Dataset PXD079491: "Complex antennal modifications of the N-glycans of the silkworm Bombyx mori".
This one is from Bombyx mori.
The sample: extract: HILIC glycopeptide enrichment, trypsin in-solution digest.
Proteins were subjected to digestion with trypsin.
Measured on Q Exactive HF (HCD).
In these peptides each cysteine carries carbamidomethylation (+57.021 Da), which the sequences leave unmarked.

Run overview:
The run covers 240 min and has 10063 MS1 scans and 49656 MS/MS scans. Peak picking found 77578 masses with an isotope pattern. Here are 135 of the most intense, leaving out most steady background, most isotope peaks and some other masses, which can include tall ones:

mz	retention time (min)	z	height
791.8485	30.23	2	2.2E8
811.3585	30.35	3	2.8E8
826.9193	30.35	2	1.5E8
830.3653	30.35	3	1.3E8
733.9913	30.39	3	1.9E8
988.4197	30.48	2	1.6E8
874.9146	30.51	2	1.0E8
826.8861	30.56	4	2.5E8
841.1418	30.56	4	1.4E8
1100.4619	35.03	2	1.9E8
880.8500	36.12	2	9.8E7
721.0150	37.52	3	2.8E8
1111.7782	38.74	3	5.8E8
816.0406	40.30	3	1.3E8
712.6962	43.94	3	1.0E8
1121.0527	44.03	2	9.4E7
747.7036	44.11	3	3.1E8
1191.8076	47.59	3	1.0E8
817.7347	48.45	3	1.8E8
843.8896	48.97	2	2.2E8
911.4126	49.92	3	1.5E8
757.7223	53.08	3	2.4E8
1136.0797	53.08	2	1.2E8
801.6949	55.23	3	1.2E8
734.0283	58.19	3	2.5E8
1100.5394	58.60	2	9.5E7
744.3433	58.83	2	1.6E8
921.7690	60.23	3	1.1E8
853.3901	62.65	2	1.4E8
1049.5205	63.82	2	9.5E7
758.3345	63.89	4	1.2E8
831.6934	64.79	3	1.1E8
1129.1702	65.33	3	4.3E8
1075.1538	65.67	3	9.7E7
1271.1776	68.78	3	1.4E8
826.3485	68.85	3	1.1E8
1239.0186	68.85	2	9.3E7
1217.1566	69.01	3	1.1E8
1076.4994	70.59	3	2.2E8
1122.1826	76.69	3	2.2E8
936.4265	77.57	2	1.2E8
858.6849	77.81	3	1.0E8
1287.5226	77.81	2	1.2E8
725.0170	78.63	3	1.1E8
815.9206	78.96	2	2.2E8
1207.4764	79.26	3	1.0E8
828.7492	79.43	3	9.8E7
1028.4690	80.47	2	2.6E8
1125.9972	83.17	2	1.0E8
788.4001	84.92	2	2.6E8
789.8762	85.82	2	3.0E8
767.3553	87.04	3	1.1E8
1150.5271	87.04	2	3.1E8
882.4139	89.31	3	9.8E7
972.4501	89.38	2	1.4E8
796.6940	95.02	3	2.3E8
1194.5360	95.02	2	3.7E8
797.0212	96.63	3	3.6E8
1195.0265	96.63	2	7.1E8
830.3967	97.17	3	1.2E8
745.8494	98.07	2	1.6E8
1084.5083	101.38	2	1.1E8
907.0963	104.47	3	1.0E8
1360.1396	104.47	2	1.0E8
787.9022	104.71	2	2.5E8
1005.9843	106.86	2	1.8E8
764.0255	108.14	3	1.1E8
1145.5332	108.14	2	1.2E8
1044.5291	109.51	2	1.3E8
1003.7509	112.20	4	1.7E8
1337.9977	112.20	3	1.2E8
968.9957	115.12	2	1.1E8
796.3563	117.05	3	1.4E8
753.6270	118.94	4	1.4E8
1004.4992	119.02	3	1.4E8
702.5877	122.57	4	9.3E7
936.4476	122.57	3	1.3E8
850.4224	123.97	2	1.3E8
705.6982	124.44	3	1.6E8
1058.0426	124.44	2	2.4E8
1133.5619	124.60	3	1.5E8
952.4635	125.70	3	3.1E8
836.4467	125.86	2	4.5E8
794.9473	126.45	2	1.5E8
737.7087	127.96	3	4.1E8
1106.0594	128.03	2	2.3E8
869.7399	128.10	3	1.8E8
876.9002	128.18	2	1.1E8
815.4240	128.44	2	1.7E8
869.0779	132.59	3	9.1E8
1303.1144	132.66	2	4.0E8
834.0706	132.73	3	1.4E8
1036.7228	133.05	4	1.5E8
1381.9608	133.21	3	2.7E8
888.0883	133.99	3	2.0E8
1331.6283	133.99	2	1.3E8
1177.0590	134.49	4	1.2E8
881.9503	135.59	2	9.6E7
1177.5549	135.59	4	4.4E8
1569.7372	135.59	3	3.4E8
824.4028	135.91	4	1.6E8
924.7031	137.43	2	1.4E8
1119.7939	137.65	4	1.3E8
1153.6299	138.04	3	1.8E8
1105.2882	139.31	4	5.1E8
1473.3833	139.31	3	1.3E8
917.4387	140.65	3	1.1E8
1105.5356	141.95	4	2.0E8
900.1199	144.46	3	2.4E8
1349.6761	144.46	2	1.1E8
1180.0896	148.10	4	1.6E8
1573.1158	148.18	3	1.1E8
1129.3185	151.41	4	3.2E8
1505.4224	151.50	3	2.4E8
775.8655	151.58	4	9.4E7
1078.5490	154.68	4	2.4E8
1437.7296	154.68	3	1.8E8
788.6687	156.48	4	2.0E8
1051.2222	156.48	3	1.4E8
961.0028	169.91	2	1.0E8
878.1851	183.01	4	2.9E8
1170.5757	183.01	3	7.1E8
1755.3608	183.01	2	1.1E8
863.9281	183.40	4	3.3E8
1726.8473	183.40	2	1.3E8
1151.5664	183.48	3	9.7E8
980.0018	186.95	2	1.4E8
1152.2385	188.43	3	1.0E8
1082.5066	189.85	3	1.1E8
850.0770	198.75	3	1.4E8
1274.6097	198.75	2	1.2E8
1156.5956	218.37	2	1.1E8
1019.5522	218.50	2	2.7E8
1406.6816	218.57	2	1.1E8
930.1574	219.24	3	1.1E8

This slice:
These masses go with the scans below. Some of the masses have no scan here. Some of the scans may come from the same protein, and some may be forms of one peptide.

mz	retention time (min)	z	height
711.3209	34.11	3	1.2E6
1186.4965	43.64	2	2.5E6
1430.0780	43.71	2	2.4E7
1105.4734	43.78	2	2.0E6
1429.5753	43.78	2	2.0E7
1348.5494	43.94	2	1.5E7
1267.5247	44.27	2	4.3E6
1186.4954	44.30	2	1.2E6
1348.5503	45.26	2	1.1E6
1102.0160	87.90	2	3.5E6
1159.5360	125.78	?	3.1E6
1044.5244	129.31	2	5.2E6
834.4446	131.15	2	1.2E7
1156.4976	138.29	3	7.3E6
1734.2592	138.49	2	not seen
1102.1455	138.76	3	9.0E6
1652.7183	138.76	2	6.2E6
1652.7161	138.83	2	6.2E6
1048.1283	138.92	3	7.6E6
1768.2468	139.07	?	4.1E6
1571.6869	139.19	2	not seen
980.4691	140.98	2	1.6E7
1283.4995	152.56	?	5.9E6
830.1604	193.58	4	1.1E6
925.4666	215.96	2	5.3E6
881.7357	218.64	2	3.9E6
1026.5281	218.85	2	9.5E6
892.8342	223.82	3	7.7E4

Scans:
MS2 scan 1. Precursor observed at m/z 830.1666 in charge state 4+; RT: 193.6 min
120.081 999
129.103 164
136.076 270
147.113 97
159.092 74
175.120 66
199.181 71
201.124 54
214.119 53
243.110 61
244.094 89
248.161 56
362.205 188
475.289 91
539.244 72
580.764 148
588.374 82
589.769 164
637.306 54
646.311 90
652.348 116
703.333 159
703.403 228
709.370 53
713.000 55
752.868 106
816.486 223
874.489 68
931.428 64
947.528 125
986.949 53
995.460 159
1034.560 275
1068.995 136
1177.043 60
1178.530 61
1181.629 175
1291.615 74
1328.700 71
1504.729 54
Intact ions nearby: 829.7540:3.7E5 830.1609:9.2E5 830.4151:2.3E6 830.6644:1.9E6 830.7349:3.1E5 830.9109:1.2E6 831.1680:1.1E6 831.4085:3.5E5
Top hit: IIDHHSEMNTINVNQDQFFSMIDLINTK 0.99
Protein: Transmembrane protein 214 (A0A8R1WLS5)
Labelled peaks: y1 +K (147.113), y2 +T (248.161), y3 +N (362.205), y4 +I (475.289), y5 +L (588.374), y6 +D (703.403), y7 +I (816.486), y8 +M (947.528), y9 +S (1034.560), y10 +F (1181.629), y11 +F (1328.700), b9^2 (539.244), b10 +T (1178.530), b10^2 (589.769), b11 +I (1291.615), b11^2 (646.311), b12^2 +N (703.333), b13 +V (1504.729), b13^2 (752.868), b16^2 +NQD (931.428), b17^2 +Q (995.460), b18^2 +F (1068.995), b18^3 (713.000), y1-H2O (129.103), b10-H2O^2 (580.764), b11-H2O^2 (637.306), b17-NH3^2 (986.949), b20-H2O^2 (1177.043), a2 (199.181), int NV (214.119), int NQ (243.110), int QD (244.094), immonium F (120.081)

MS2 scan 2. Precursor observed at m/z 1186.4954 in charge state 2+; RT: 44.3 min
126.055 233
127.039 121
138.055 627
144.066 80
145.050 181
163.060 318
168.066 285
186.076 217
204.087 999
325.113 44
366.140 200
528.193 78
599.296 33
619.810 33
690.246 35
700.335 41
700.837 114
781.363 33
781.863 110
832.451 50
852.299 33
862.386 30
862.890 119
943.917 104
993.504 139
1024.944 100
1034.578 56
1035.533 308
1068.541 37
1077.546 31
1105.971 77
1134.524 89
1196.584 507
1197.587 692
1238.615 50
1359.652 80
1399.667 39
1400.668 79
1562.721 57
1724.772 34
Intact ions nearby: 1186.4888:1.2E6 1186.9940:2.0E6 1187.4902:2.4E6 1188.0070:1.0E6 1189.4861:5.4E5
Top hit: not identified

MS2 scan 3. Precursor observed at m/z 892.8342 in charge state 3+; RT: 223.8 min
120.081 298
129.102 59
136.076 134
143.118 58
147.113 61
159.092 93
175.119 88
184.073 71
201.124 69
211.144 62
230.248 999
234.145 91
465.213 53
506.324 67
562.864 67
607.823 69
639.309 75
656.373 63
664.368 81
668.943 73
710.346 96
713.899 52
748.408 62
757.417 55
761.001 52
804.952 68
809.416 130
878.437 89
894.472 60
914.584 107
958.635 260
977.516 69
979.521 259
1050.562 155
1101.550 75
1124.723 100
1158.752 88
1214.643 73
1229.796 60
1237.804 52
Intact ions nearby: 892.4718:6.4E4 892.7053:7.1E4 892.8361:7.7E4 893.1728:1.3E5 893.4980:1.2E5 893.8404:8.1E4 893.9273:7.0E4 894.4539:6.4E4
Top hit: NPWLWASFVLLVSIAGLVAYDVSR 0.90
Protein: Transmembrane protein 214 (A0A8R1WLS5)
Labelled peaks: y1 +R (175.119), y5 (639.309), y6 +A (710.346), y7 +V (809.416), y9 +GL (979.521), y10 +A (1050.562), b9 (1101.550), b10 +L (1214.643), immonium F (120.081), immonium Y (136.076), immonium W (159.092)

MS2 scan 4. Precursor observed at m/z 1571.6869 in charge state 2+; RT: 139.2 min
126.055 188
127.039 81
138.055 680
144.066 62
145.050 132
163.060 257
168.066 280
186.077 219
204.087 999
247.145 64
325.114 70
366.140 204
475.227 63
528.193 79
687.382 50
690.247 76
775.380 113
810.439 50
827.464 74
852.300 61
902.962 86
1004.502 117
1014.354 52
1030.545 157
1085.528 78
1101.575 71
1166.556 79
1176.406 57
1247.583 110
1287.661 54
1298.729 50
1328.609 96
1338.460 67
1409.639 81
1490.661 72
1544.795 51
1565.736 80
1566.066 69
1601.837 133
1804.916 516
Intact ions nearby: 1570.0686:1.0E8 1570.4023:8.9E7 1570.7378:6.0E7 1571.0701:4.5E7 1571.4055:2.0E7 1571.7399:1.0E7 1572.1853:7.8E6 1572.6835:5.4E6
Top hit: unidentified

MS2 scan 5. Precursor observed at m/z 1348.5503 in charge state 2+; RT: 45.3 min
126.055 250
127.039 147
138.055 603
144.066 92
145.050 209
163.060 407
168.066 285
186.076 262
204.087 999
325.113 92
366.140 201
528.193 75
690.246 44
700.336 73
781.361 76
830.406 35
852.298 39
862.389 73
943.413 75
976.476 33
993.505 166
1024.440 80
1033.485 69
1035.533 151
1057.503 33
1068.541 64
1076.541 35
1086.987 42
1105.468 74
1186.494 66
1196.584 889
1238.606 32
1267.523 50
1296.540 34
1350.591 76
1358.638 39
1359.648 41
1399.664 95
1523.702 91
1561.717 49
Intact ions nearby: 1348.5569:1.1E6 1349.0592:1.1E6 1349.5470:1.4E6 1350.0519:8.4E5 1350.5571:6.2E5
Top hit: unassigned

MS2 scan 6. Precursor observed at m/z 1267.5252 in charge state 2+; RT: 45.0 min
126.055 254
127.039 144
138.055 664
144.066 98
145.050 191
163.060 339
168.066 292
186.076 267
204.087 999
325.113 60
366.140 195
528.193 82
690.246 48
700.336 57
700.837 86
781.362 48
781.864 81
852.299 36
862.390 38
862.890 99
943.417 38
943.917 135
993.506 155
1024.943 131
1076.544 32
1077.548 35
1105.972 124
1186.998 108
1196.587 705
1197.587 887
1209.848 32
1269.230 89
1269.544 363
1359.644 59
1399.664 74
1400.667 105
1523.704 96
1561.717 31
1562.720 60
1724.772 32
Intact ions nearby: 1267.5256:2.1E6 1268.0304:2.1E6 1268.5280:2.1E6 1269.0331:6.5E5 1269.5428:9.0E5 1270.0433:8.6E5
Top hit: unknown

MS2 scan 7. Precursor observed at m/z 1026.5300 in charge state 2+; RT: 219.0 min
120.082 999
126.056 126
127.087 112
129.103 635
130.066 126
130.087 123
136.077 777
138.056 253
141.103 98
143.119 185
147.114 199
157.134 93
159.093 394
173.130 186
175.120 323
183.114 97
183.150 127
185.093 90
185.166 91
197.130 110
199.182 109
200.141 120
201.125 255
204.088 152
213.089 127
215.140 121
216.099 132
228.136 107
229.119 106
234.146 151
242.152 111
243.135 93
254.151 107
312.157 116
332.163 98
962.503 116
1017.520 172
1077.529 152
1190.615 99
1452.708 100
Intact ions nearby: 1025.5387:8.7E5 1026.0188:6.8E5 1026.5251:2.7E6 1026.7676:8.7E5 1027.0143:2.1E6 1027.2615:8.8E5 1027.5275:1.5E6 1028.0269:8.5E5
Top hit: QSASLLDFIDSNWLEVSK 0.90
Protein: Transmembrane protein 214 (A0A8R1WLS5)
Labelled peaks: y1 +K (147.114), y2 +S (234.146), y8 (962.503), y9 +D (1077.529), y10 +I (1190.615), y12 +DF (1452.708), b2 +QS (216.099), y1-H2O (129.103), y1-NH3 (130.087), parent-H2O^2 (1017.520), immonium F (120.082), immonium W (159.093)

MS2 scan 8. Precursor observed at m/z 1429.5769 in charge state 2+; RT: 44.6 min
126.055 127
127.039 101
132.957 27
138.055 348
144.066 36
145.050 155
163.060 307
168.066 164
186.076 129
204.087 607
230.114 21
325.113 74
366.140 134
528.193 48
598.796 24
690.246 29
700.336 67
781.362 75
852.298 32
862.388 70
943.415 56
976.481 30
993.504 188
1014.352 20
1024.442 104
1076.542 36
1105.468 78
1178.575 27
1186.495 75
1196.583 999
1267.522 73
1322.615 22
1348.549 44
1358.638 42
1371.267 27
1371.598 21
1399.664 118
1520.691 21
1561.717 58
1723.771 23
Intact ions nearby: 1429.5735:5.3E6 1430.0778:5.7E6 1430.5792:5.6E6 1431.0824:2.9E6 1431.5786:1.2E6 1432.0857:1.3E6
Top hit: no reliable match

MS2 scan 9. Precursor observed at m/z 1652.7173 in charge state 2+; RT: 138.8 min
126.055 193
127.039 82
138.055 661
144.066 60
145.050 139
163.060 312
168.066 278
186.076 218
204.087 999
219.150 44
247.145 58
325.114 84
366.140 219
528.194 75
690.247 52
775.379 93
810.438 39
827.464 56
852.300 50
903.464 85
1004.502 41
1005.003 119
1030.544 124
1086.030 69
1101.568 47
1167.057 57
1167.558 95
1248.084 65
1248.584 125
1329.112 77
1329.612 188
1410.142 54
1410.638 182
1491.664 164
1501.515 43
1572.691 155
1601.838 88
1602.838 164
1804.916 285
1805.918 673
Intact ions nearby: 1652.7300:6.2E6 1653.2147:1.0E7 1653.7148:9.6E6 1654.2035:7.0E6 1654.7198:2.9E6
Top hit: unidentified

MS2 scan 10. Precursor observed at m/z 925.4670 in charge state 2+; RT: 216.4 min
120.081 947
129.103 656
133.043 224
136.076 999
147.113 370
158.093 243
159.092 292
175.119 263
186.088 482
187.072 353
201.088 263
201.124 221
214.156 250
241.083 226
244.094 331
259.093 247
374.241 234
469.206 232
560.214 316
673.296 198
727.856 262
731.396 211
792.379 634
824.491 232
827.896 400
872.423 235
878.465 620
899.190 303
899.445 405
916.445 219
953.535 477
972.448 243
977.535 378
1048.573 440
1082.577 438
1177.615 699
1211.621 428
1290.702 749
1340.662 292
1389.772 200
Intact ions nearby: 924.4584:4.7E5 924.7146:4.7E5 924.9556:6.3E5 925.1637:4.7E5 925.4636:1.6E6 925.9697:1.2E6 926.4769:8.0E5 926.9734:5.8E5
Top hit: NADCVIEAVFEDINIK 0.99
Protein: Trifunctional enzyme subunit alpha, mitochondrial (692820, Q2F686)
Labelled peaks: y1 +K (147.113), y3 +NI (374.241), y6 +EDI (731.396), y7 +F (878.465), y8 +V (977.535), y9 +A (1048.573), y10 +E (1177.615), y11 +I (1290.702), y12 +V (1389.772), b2 +NA (186.088), b5 +DCV (560.214), b6 +I (673.296), b9 +EAV (972.448), y1-H2O (129.103), a2 (158.093), parent-H2O^2 (916.445), int AD (187.072), int EA (201.088), immonium F (120.081), immonium C(cam) (133.043)

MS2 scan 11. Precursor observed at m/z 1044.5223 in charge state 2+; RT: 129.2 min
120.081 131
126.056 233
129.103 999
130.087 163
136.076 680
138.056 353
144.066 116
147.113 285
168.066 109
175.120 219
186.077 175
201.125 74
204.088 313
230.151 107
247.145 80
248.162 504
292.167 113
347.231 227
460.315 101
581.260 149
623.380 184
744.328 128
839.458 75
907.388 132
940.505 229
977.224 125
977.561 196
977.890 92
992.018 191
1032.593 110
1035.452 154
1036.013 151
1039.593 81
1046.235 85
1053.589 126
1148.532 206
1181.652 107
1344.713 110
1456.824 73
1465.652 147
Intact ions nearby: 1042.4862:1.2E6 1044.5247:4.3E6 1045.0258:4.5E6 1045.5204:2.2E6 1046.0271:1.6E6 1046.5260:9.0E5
Top hit: KYSSDYYQITTDYLVTK 0.99
Protein: Transmembrane protein 214 (A0A8R1WLS5)
Labelled peaks: y1 +K (147.113), y2 +T (248.162), y3 +V (347.231), y4 +L (460.315), y5 +Y (623.380), y7 +TD (839.458), y8 +T (940.505), y9 +I (1053.589), y10 +Q (1181.652), y11 +Y (1344.713), b2 +KY (292.167), b5 +SSD (581.260), b6 +Y (744.328), b7 +Y (907.388), b8 +Q (1035.452), b9 +I (1148.532), b12 +TTD (1465.652), y1-H2O (129.103), y1-NH3 (130.087), y2-H2O (230.151), parent-NH3^2 (1036.013), int VT (201.125), immonium Y (136.076)

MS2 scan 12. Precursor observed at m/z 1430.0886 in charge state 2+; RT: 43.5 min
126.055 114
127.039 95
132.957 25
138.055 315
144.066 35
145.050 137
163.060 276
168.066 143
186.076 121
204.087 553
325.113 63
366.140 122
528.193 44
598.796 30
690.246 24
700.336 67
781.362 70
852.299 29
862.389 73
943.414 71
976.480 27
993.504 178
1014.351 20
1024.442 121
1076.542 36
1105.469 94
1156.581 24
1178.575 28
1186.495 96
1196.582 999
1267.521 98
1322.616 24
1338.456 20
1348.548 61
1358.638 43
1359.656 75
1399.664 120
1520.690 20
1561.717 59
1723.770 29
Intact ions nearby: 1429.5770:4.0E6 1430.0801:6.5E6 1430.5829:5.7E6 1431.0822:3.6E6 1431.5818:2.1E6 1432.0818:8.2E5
Top hit: unknown

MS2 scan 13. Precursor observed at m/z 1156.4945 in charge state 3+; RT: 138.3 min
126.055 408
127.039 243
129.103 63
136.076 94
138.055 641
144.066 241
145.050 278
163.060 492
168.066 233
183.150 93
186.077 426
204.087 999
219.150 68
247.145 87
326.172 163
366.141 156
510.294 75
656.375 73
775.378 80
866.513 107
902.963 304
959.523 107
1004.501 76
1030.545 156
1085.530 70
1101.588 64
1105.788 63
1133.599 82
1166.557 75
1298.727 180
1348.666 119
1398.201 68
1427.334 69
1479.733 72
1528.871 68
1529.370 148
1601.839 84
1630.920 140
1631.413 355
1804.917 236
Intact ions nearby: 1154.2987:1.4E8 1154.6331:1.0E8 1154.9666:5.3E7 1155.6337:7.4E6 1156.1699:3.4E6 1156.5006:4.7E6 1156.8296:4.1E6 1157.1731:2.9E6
Top hit: no peptide assigned

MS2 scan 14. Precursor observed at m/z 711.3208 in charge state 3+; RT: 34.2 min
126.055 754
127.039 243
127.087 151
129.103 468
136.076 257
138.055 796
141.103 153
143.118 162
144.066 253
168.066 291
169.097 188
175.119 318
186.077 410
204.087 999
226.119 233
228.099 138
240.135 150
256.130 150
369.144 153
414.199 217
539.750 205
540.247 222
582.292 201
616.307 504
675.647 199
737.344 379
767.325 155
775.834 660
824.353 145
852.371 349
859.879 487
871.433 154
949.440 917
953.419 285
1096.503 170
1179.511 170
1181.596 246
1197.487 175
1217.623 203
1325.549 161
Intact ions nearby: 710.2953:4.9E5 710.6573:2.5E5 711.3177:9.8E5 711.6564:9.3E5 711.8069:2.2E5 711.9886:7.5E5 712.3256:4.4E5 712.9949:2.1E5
Top hit: ASSPAPAPQQDETDGSTESTR 0.90
Protein: E3 ubiquitin-protein ligase (A0A8R2C6C5)
Labelled peaks: y1 +R (175.119), y7 (737.344), y8 +D (852.371), y9 +T (953.419), y11 +DE (1197.487), y12 +Q (1325.549), y14^2 +PQ (775.834), y16^2 +PA (859.879), b5 (414.199), b7 +PA (582.292), y14-NH3^2 (767.325), b3-H2O (228.099), int APA (240.135), int SPA (256.130)

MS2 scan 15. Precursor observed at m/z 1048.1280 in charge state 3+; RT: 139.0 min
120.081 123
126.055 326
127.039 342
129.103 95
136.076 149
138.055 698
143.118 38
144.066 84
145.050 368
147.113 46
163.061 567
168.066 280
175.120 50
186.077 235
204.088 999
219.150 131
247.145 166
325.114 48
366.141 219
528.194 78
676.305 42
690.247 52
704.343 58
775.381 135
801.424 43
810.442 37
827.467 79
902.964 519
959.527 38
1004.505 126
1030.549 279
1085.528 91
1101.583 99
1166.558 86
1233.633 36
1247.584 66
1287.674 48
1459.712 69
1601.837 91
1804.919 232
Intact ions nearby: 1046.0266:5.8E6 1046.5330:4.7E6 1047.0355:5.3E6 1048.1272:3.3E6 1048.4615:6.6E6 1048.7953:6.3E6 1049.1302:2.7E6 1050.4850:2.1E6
Top hit: VFVGDWAPEVLQN[+1540.5285]K 0.90
Protein: Transmembrane protein 214 (A0A8R1WLS5)
Labelled peaks: y1 +K (147.113), y7 (827.467), b2 +VF (247.145), b6 (704.343), b7 +A (775.381), y1-H2O (129.103), y7-NH3 (810.442), a2 (219.150), HexNAc fragment (138.055), HexNAc fragment (144.066), HexNAc-2H2O (168.066), HexNAc-H2O (186.077), HexNAc (204.088), HexHexNAc (366.141), Hex2HexNAc (528.194), Y0^2 (801.424), Y1^2 (902.964), Y2^2 (1004.505), Y3^2 (1085.528), Y4^2 (1166.558), Y5^2 (1247.584), Y0 (1601.837), Y1 (1804.919), immonium F (120.081)

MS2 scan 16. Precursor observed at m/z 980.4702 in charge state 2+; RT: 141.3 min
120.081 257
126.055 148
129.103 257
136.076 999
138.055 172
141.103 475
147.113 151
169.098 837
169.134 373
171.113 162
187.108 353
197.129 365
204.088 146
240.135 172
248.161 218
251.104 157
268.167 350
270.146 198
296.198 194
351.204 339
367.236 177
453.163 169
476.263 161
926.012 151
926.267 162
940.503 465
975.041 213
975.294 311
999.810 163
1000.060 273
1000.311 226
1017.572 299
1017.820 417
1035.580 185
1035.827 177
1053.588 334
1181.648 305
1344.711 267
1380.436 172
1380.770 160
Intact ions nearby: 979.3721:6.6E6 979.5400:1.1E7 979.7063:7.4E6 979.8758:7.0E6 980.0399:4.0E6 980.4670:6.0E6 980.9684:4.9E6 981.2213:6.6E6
Compared with scan 11, this peptide measures about 128.10 Da lighter. The peaks in common include scan 11's y1, y2, y8, y9, y10 and y11. Moved by the same mass: that scan's b5 to 453.163 (b4 here).
Top hit: YSSDYYQITTDYLVTK 0.99
Protein: Transmembrane protein 214 (A0A8R1WLS5)
Labelled peaks: y1 +K (147.113), y2 +T (248.161), y8 (940.503), y9 +I (1053.588), y10 +Q (1181.648), y11 +Y (1344.711), b2 +YS (251.104), b4 +SD (453.163), y1-H2O (129.103), y9-H2O (1035.580), immonium Y (136.076)

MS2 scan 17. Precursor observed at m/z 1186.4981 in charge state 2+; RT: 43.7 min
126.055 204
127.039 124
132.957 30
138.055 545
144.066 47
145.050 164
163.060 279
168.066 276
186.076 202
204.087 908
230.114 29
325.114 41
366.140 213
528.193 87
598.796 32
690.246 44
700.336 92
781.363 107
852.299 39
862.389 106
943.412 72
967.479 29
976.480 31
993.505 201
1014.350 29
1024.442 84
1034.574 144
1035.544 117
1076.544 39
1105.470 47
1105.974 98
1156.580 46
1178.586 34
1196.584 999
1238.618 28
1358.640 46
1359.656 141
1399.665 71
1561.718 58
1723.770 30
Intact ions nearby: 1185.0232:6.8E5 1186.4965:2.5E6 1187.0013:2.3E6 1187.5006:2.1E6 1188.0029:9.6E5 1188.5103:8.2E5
Top hit: no peptide assigned

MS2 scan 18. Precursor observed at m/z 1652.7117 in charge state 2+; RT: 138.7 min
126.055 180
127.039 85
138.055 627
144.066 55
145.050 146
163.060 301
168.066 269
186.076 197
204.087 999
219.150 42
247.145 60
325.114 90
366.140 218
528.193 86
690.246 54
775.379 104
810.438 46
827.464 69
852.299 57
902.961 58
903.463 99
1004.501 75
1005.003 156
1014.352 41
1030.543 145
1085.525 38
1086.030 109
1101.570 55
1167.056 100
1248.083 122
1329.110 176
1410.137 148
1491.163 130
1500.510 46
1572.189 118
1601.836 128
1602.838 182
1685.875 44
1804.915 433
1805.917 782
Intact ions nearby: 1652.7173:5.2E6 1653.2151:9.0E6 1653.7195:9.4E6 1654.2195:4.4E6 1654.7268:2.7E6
Top hit: no confident match

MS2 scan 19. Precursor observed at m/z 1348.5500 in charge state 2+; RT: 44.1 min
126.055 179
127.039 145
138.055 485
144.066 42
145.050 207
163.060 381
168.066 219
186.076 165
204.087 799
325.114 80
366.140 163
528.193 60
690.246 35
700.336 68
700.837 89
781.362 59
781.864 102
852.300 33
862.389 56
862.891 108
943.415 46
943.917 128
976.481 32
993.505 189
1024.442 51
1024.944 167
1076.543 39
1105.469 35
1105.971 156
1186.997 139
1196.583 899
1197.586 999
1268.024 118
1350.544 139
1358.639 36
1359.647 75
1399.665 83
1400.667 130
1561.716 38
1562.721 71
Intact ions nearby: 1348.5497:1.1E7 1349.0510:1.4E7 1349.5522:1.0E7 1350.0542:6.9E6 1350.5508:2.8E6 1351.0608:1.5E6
Top hit: unidentified

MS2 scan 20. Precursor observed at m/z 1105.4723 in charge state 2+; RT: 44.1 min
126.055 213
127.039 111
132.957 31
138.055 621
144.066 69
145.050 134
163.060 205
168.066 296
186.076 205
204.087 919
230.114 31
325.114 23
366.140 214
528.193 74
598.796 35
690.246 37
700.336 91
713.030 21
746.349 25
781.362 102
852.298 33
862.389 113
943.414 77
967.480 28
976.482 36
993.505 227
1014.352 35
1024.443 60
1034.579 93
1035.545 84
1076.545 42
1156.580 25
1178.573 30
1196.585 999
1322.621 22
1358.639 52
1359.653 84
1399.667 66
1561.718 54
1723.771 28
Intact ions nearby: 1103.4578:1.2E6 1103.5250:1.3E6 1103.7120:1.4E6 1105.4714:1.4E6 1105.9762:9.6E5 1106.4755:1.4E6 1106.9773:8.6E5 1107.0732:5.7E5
Top hit: TQSALN[+1216.4229]MTK 0.90
Protein: Transmembrane protein 214 (A0A8R1WLS5)
Labelled peaks: b2 +TQ (230.114), b7 (746.349), HexNAc fragment (138.055), HexNAc fragment (144.066), HexNAc-2H2O (168.066), HexNAc-H2O (186.076), HexNAc (204.087), HexHexNAc (366.140), Hex2HexNAc (528.193), Y1^2 (598.796), Y2^2 (700.336), Y3^2 (781.362), Y4^2 (862.389), Y5^2 (943.414), Y0 (993.505), Y1 (1196.585), Y2 (1399.667), Y3 (1561.718), Y4 (1723.771)

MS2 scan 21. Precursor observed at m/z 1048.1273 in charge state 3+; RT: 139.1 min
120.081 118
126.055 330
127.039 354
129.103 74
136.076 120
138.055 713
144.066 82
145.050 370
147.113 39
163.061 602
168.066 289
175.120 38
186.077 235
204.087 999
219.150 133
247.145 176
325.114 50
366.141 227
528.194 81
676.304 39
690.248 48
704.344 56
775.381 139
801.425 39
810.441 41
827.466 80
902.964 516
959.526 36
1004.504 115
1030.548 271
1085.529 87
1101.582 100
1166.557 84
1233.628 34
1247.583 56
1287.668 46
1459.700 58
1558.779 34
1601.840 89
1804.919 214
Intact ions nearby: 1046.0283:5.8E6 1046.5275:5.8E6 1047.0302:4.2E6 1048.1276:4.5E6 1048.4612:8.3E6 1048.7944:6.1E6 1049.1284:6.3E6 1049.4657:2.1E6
Top hit: VFVGDWAPEVLQN[+1540.5285]K 0.90
Protein: Transmembrane protein 214 (A0A8R1WLS5)
Labelled peaks: y1 +K (147.113), y7 (827.466), b2 +VF (247.145), b6 (704.344), b7 +A (775.381), y1-H2O (129.103), y7-NH3 (810.441), a2 (219.150), HexNAc fragment (138.055), HexNAc fragment (144.066), HexNAc-2H2O (168.066), HexNAc-H2O (186.077), HexNAc (204.087), HexHexNAc (366.141), Hex2HexNAc (528.194), Y0^2 (801.425), Y1^2 (902.964), Y2^2 (1004.504), Y3^2 (1085.529), Y4^2 (1166.557), Y5^2 (1247.583), Y0 (1601.840), Y1 (1804.919), immonium F (120.081)

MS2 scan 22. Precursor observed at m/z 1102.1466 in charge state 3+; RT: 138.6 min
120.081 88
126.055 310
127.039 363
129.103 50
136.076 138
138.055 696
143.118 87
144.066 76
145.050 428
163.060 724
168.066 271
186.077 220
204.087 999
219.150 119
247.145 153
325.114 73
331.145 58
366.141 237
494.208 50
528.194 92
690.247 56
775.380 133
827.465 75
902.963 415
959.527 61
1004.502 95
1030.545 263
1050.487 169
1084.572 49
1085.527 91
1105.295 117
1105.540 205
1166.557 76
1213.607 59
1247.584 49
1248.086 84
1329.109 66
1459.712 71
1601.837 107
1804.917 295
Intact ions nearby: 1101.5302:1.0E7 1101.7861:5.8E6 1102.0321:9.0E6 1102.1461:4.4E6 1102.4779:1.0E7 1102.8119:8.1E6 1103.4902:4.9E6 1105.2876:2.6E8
Top hit: VFVGDWAPEVLQN[+1702.5813]K 0.90
Protein: Transmembrane protein 214 (A0A8R1WLS5)
Labelled peaks: y7 (827.465), y9 +WA (1084.572), b2 +VF (247.145), b7 (775.380), y1-H2O (129.103), a2 (219.150), HexNAc fragment (138.055), HexNAc fragment (144.066), HexNAc-2H2O (168.066), HexNAc-H2O (186.077), HexNAc (204.087), HexHexNAc (366.141), Hex2HexNAc (528.194), Y1^2 (902.963), Y2^2 (1004.502), Y3^2 (1085.527), Y4^2 (1166.557), Y5^2 (1247.584), Y0 (1601.837), Y1 (1804.917), immonium F (120.081), Y5^2 iso1 (1248.086)

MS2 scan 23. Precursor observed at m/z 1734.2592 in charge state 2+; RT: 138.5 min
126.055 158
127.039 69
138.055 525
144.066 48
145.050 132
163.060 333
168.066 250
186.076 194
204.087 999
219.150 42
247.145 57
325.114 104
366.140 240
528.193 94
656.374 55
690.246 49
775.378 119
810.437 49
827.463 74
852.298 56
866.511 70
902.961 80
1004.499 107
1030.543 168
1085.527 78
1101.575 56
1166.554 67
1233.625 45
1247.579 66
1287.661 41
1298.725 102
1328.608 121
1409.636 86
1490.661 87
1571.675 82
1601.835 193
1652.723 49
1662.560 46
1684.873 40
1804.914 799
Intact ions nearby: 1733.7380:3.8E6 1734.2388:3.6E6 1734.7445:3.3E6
Top hit: unidentified

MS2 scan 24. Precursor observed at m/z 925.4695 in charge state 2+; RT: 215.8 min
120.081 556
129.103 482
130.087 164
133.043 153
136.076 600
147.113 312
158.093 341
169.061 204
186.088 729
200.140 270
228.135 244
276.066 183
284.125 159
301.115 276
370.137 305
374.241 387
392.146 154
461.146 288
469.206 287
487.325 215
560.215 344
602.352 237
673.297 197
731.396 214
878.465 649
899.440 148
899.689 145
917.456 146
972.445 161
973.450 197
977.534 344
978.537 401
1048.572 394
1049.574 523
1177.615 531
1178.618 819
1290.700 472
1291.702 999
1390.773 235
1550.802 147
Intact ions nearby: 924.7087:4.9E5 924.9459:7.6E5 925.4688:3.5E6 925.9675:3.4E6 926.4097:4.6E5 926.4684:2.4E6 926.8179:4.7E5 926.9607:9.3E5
The same precursor as scan 10. The peaks in common include scan 10's y1, y3, y6, y7, y8, y9, y10 and y11.
Top hit: NADCVIEAVFEDINIK 0.99
Protein: Trifunctional enzyme subunit alpha, mitochondrial (692820, Q2F686)
Labelled peaks: y1 +K (147.113), y3 +NI (374.241), y4 +I (487.325), y5 +D (602.352), y6 +E (731.396), y7 +F (878.465), y8 +V (977.534), y9 +A (1048.572), y10 +E (1177.615), y11 +I (1290.700), b2 +NA (186.088), b3 +D (301.115), b4 +C (461.146), b5 +V (560.215), b6 +I (673.297), b9 +EAV (972.445), y1-H2O (129.103), y1-NH3 (130.087), b2-NH3 (169.061), a2 (158.093), int IN-CO (200.140), int IN (228.135), int DC (276.066), int FED (392.146), immonium F (120.081), immonium C(cam) (133.043), b9 iso1 (973.450), y8 iso1 (978.537)

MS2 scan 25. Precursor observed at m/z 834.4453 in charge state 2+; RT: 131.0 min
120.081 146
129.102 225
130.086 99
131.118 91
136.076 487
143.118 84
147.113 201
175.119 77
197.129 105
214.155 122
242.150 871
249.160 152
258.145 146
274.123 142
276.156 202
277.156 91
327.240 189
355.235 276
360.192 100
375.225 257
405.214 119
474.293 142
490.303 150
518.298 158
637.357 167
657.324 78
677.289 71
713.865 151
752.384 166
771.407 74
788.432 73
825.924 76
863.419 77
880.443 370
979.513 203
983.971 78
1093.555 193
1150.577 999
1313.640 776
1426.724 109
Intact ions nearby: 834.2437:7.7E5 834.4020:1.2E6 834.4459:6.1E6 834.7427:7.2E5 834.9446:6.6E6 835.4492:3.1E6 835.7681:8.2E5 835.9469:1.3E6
Top hit: AGILYGNVQDYVVEK 0.99
Protein: Transmembrane protein 214 (A0A8R1WLS5)
Labelled peaks: y1 +K (147.113), y2 +E (276.156), y3 +V (375.225), y4 +V (474.293), y5 +Y (637.357), y6 +D (752.384), y7 +Q (880.443), y8 +V (979.513), y9 +N (1093.555), y10 +G (1150.577), y11 +Y (1313.640), y11^2 (657.324), y12 +L (1426.724), y12^2 (713.865), b3 +AGI (242.150), b4 +L (355.235), b5 +Y (518.298), b8 +GNV (788.432), y1-H2O (129.102), y1-NH3 (130.086), y2-H2O (258.145), y7-NH3 (863.419), b8-NH3 (771.407), a3 (214.155), a4 (327.240), a5 (490.303), parent-NH3^2 (825.924), int LY-CO (249.160), int LY (277.156), immonium Y (136.076)

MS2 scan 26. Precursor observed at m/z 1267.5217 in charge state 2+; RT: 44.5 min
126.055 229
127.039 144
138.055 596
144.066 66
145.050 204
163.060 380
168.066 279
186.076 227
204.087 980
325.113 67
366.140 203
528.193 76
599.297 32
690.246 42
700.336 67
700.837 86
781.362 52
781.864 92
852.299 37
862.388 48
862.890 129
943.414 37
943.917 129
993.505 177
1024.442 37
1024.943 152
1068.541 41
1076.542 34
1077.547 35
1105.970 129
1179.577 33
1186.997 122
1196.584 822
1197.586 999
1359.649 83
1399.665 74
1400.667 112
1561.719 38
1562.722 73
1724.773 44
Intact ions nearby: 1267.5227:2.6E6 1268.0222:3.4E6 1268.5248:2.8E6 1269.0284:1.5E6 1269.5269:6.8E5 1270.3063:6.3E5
Top hit: not identified

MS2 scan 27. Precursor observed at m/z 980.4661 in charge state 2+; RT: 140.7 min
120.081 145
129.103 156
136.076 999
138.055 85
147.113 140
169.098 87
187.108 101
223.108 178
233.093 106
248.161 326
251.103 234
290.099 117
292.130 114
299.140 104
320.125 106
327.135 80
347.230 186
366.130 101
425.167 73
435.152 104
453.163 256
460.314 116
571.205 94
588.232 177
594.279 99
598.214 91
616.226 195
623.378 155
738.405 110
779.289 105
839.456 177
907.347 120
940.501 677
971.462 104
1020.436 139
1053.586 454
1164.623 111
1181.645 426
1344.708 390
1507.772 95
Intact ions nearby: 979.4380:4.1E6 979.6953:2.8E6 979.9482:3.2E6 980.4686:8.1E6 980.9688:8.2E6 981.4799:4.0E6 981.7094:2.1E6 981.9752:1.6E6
Same precursor as scan 16. Recurring here: scan 16's b2, b4, y1, y2, y8, y9, y10 and y11.
Top hit: YSSDYYQITTDYLVTK 0.99
Protein: Transmembrane protein 214 (A0A8R1WLS5)
Labelled peaks: y1 +K (147.113), y2 +T (248.161), y3 +V (347.230), y4 +L (460.314), y5 +Y (623.378), y6 +D (738.405), y7 +T (839.456), y8 +T (940.501), y9 +I (1053.586), y10 +Q (1181.645), y11 +Y (1344.708), y12 +Y (1507.772), b2 +YS (251.103), b4 +SD (453.163), b5 +Y (616.226), b6 +Y (779.289), b7 +Q (907.347), b8 +I (1020.436), y1-H2O (129.103), y10-NH3 (1164.623), b2-H2O (233.093), b3-H2O (320.125), b4-H2O (435.152), b5-H2O (598.214), a2 (223.108), a4 (425.167), a5 (588.232), parent-H2O^2 (971.462), int SSD (290.099), int YQ (292.130), int YY-CO (299.140), int YY (327.135), int SDY (366.130), immonium Y (136.076)

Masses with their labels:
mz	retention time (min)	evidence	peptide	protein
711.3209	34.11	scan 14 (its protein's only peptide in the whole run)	ASSPAPAPQQDETDGSTESTR	E3 ubiquitin-protein ligase (A0A8R2C6C5) (rests on one peptide)
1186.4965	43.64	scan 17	unassigned	-
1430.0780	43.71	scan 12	unassigned	-
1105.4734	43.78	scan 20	TQSALN[+1216.4229]MTK	Transmembrane protein 214 (A0A8R1WLS5)
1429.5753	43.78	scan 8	unassigned	-
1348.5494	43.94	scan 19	unassigned	-
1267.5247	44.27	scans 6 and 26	unassigned	-
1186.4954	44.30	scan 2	unassigned	-
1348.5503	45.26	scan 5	unassigned	-
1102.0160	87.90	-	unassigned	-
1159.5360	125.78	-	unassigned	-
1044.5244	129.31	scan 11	KYSSDYYQITTDYLVTK	Transmembrane protein 214 (A0A8R1WLS5)
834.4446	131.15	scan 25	AGILYGNVQDYVVEK	Transmembrane protein 214 (A0A8R1WLS5)
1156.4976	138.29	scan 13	unassigned	-
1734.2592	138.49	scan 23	unassigned	-
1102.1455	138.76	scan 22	VFVGDWAPEVLQN[+1702.5813]K	Transmembrane protein 214 (A0A8R1WLS5)
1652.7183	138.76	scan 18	unassigned	-
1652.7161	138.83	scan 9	unassigned	-
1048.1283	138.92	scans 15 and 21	VFVGDWAPEVLQN[+1540.5285]K	Transmembrane protein 214 (A0A8R1WLS5)
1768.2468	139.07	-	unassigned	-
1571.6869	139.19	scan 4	unassigned	-
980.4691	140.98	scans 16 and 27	YSSDYYQITTDYLVTK	Transmembrane protein 214 (A0A8R1WLS5)
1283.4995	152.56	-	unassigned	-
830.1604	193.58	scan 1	IIDHHSEMNTINVNQDQFFSMIDLINTK	Transmembrane protein 214 (A0A8R1WLS5)
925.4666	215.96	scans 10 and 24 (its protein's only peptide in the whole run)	NADCVIEAVFEDINIK	Trifunctional enzyme subunit alpha, mitochondrial (Q2F686) (rests on one peptide)
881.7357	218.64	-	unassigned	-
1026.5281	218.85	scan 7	QSASLLDFIDSNWLEVSK	Transmembrane protein 214 (A0A8R1WLS5)
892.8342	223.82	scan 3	NPWLWASFVLLVSIAGLVAYDVSR	Transmembrane protein 214 (A0A8R1WLS5)

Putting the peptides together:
- Scans 1, 3, 7, 11, 15, 16, 20, 21, 22, 25 and 27: 8 peptides of Transmembrane protein 214 (A0A8R1WLS5). These scans cover residues 278-305, 392-409, 460-483, 557-571 and 603-642 of its 663 residues.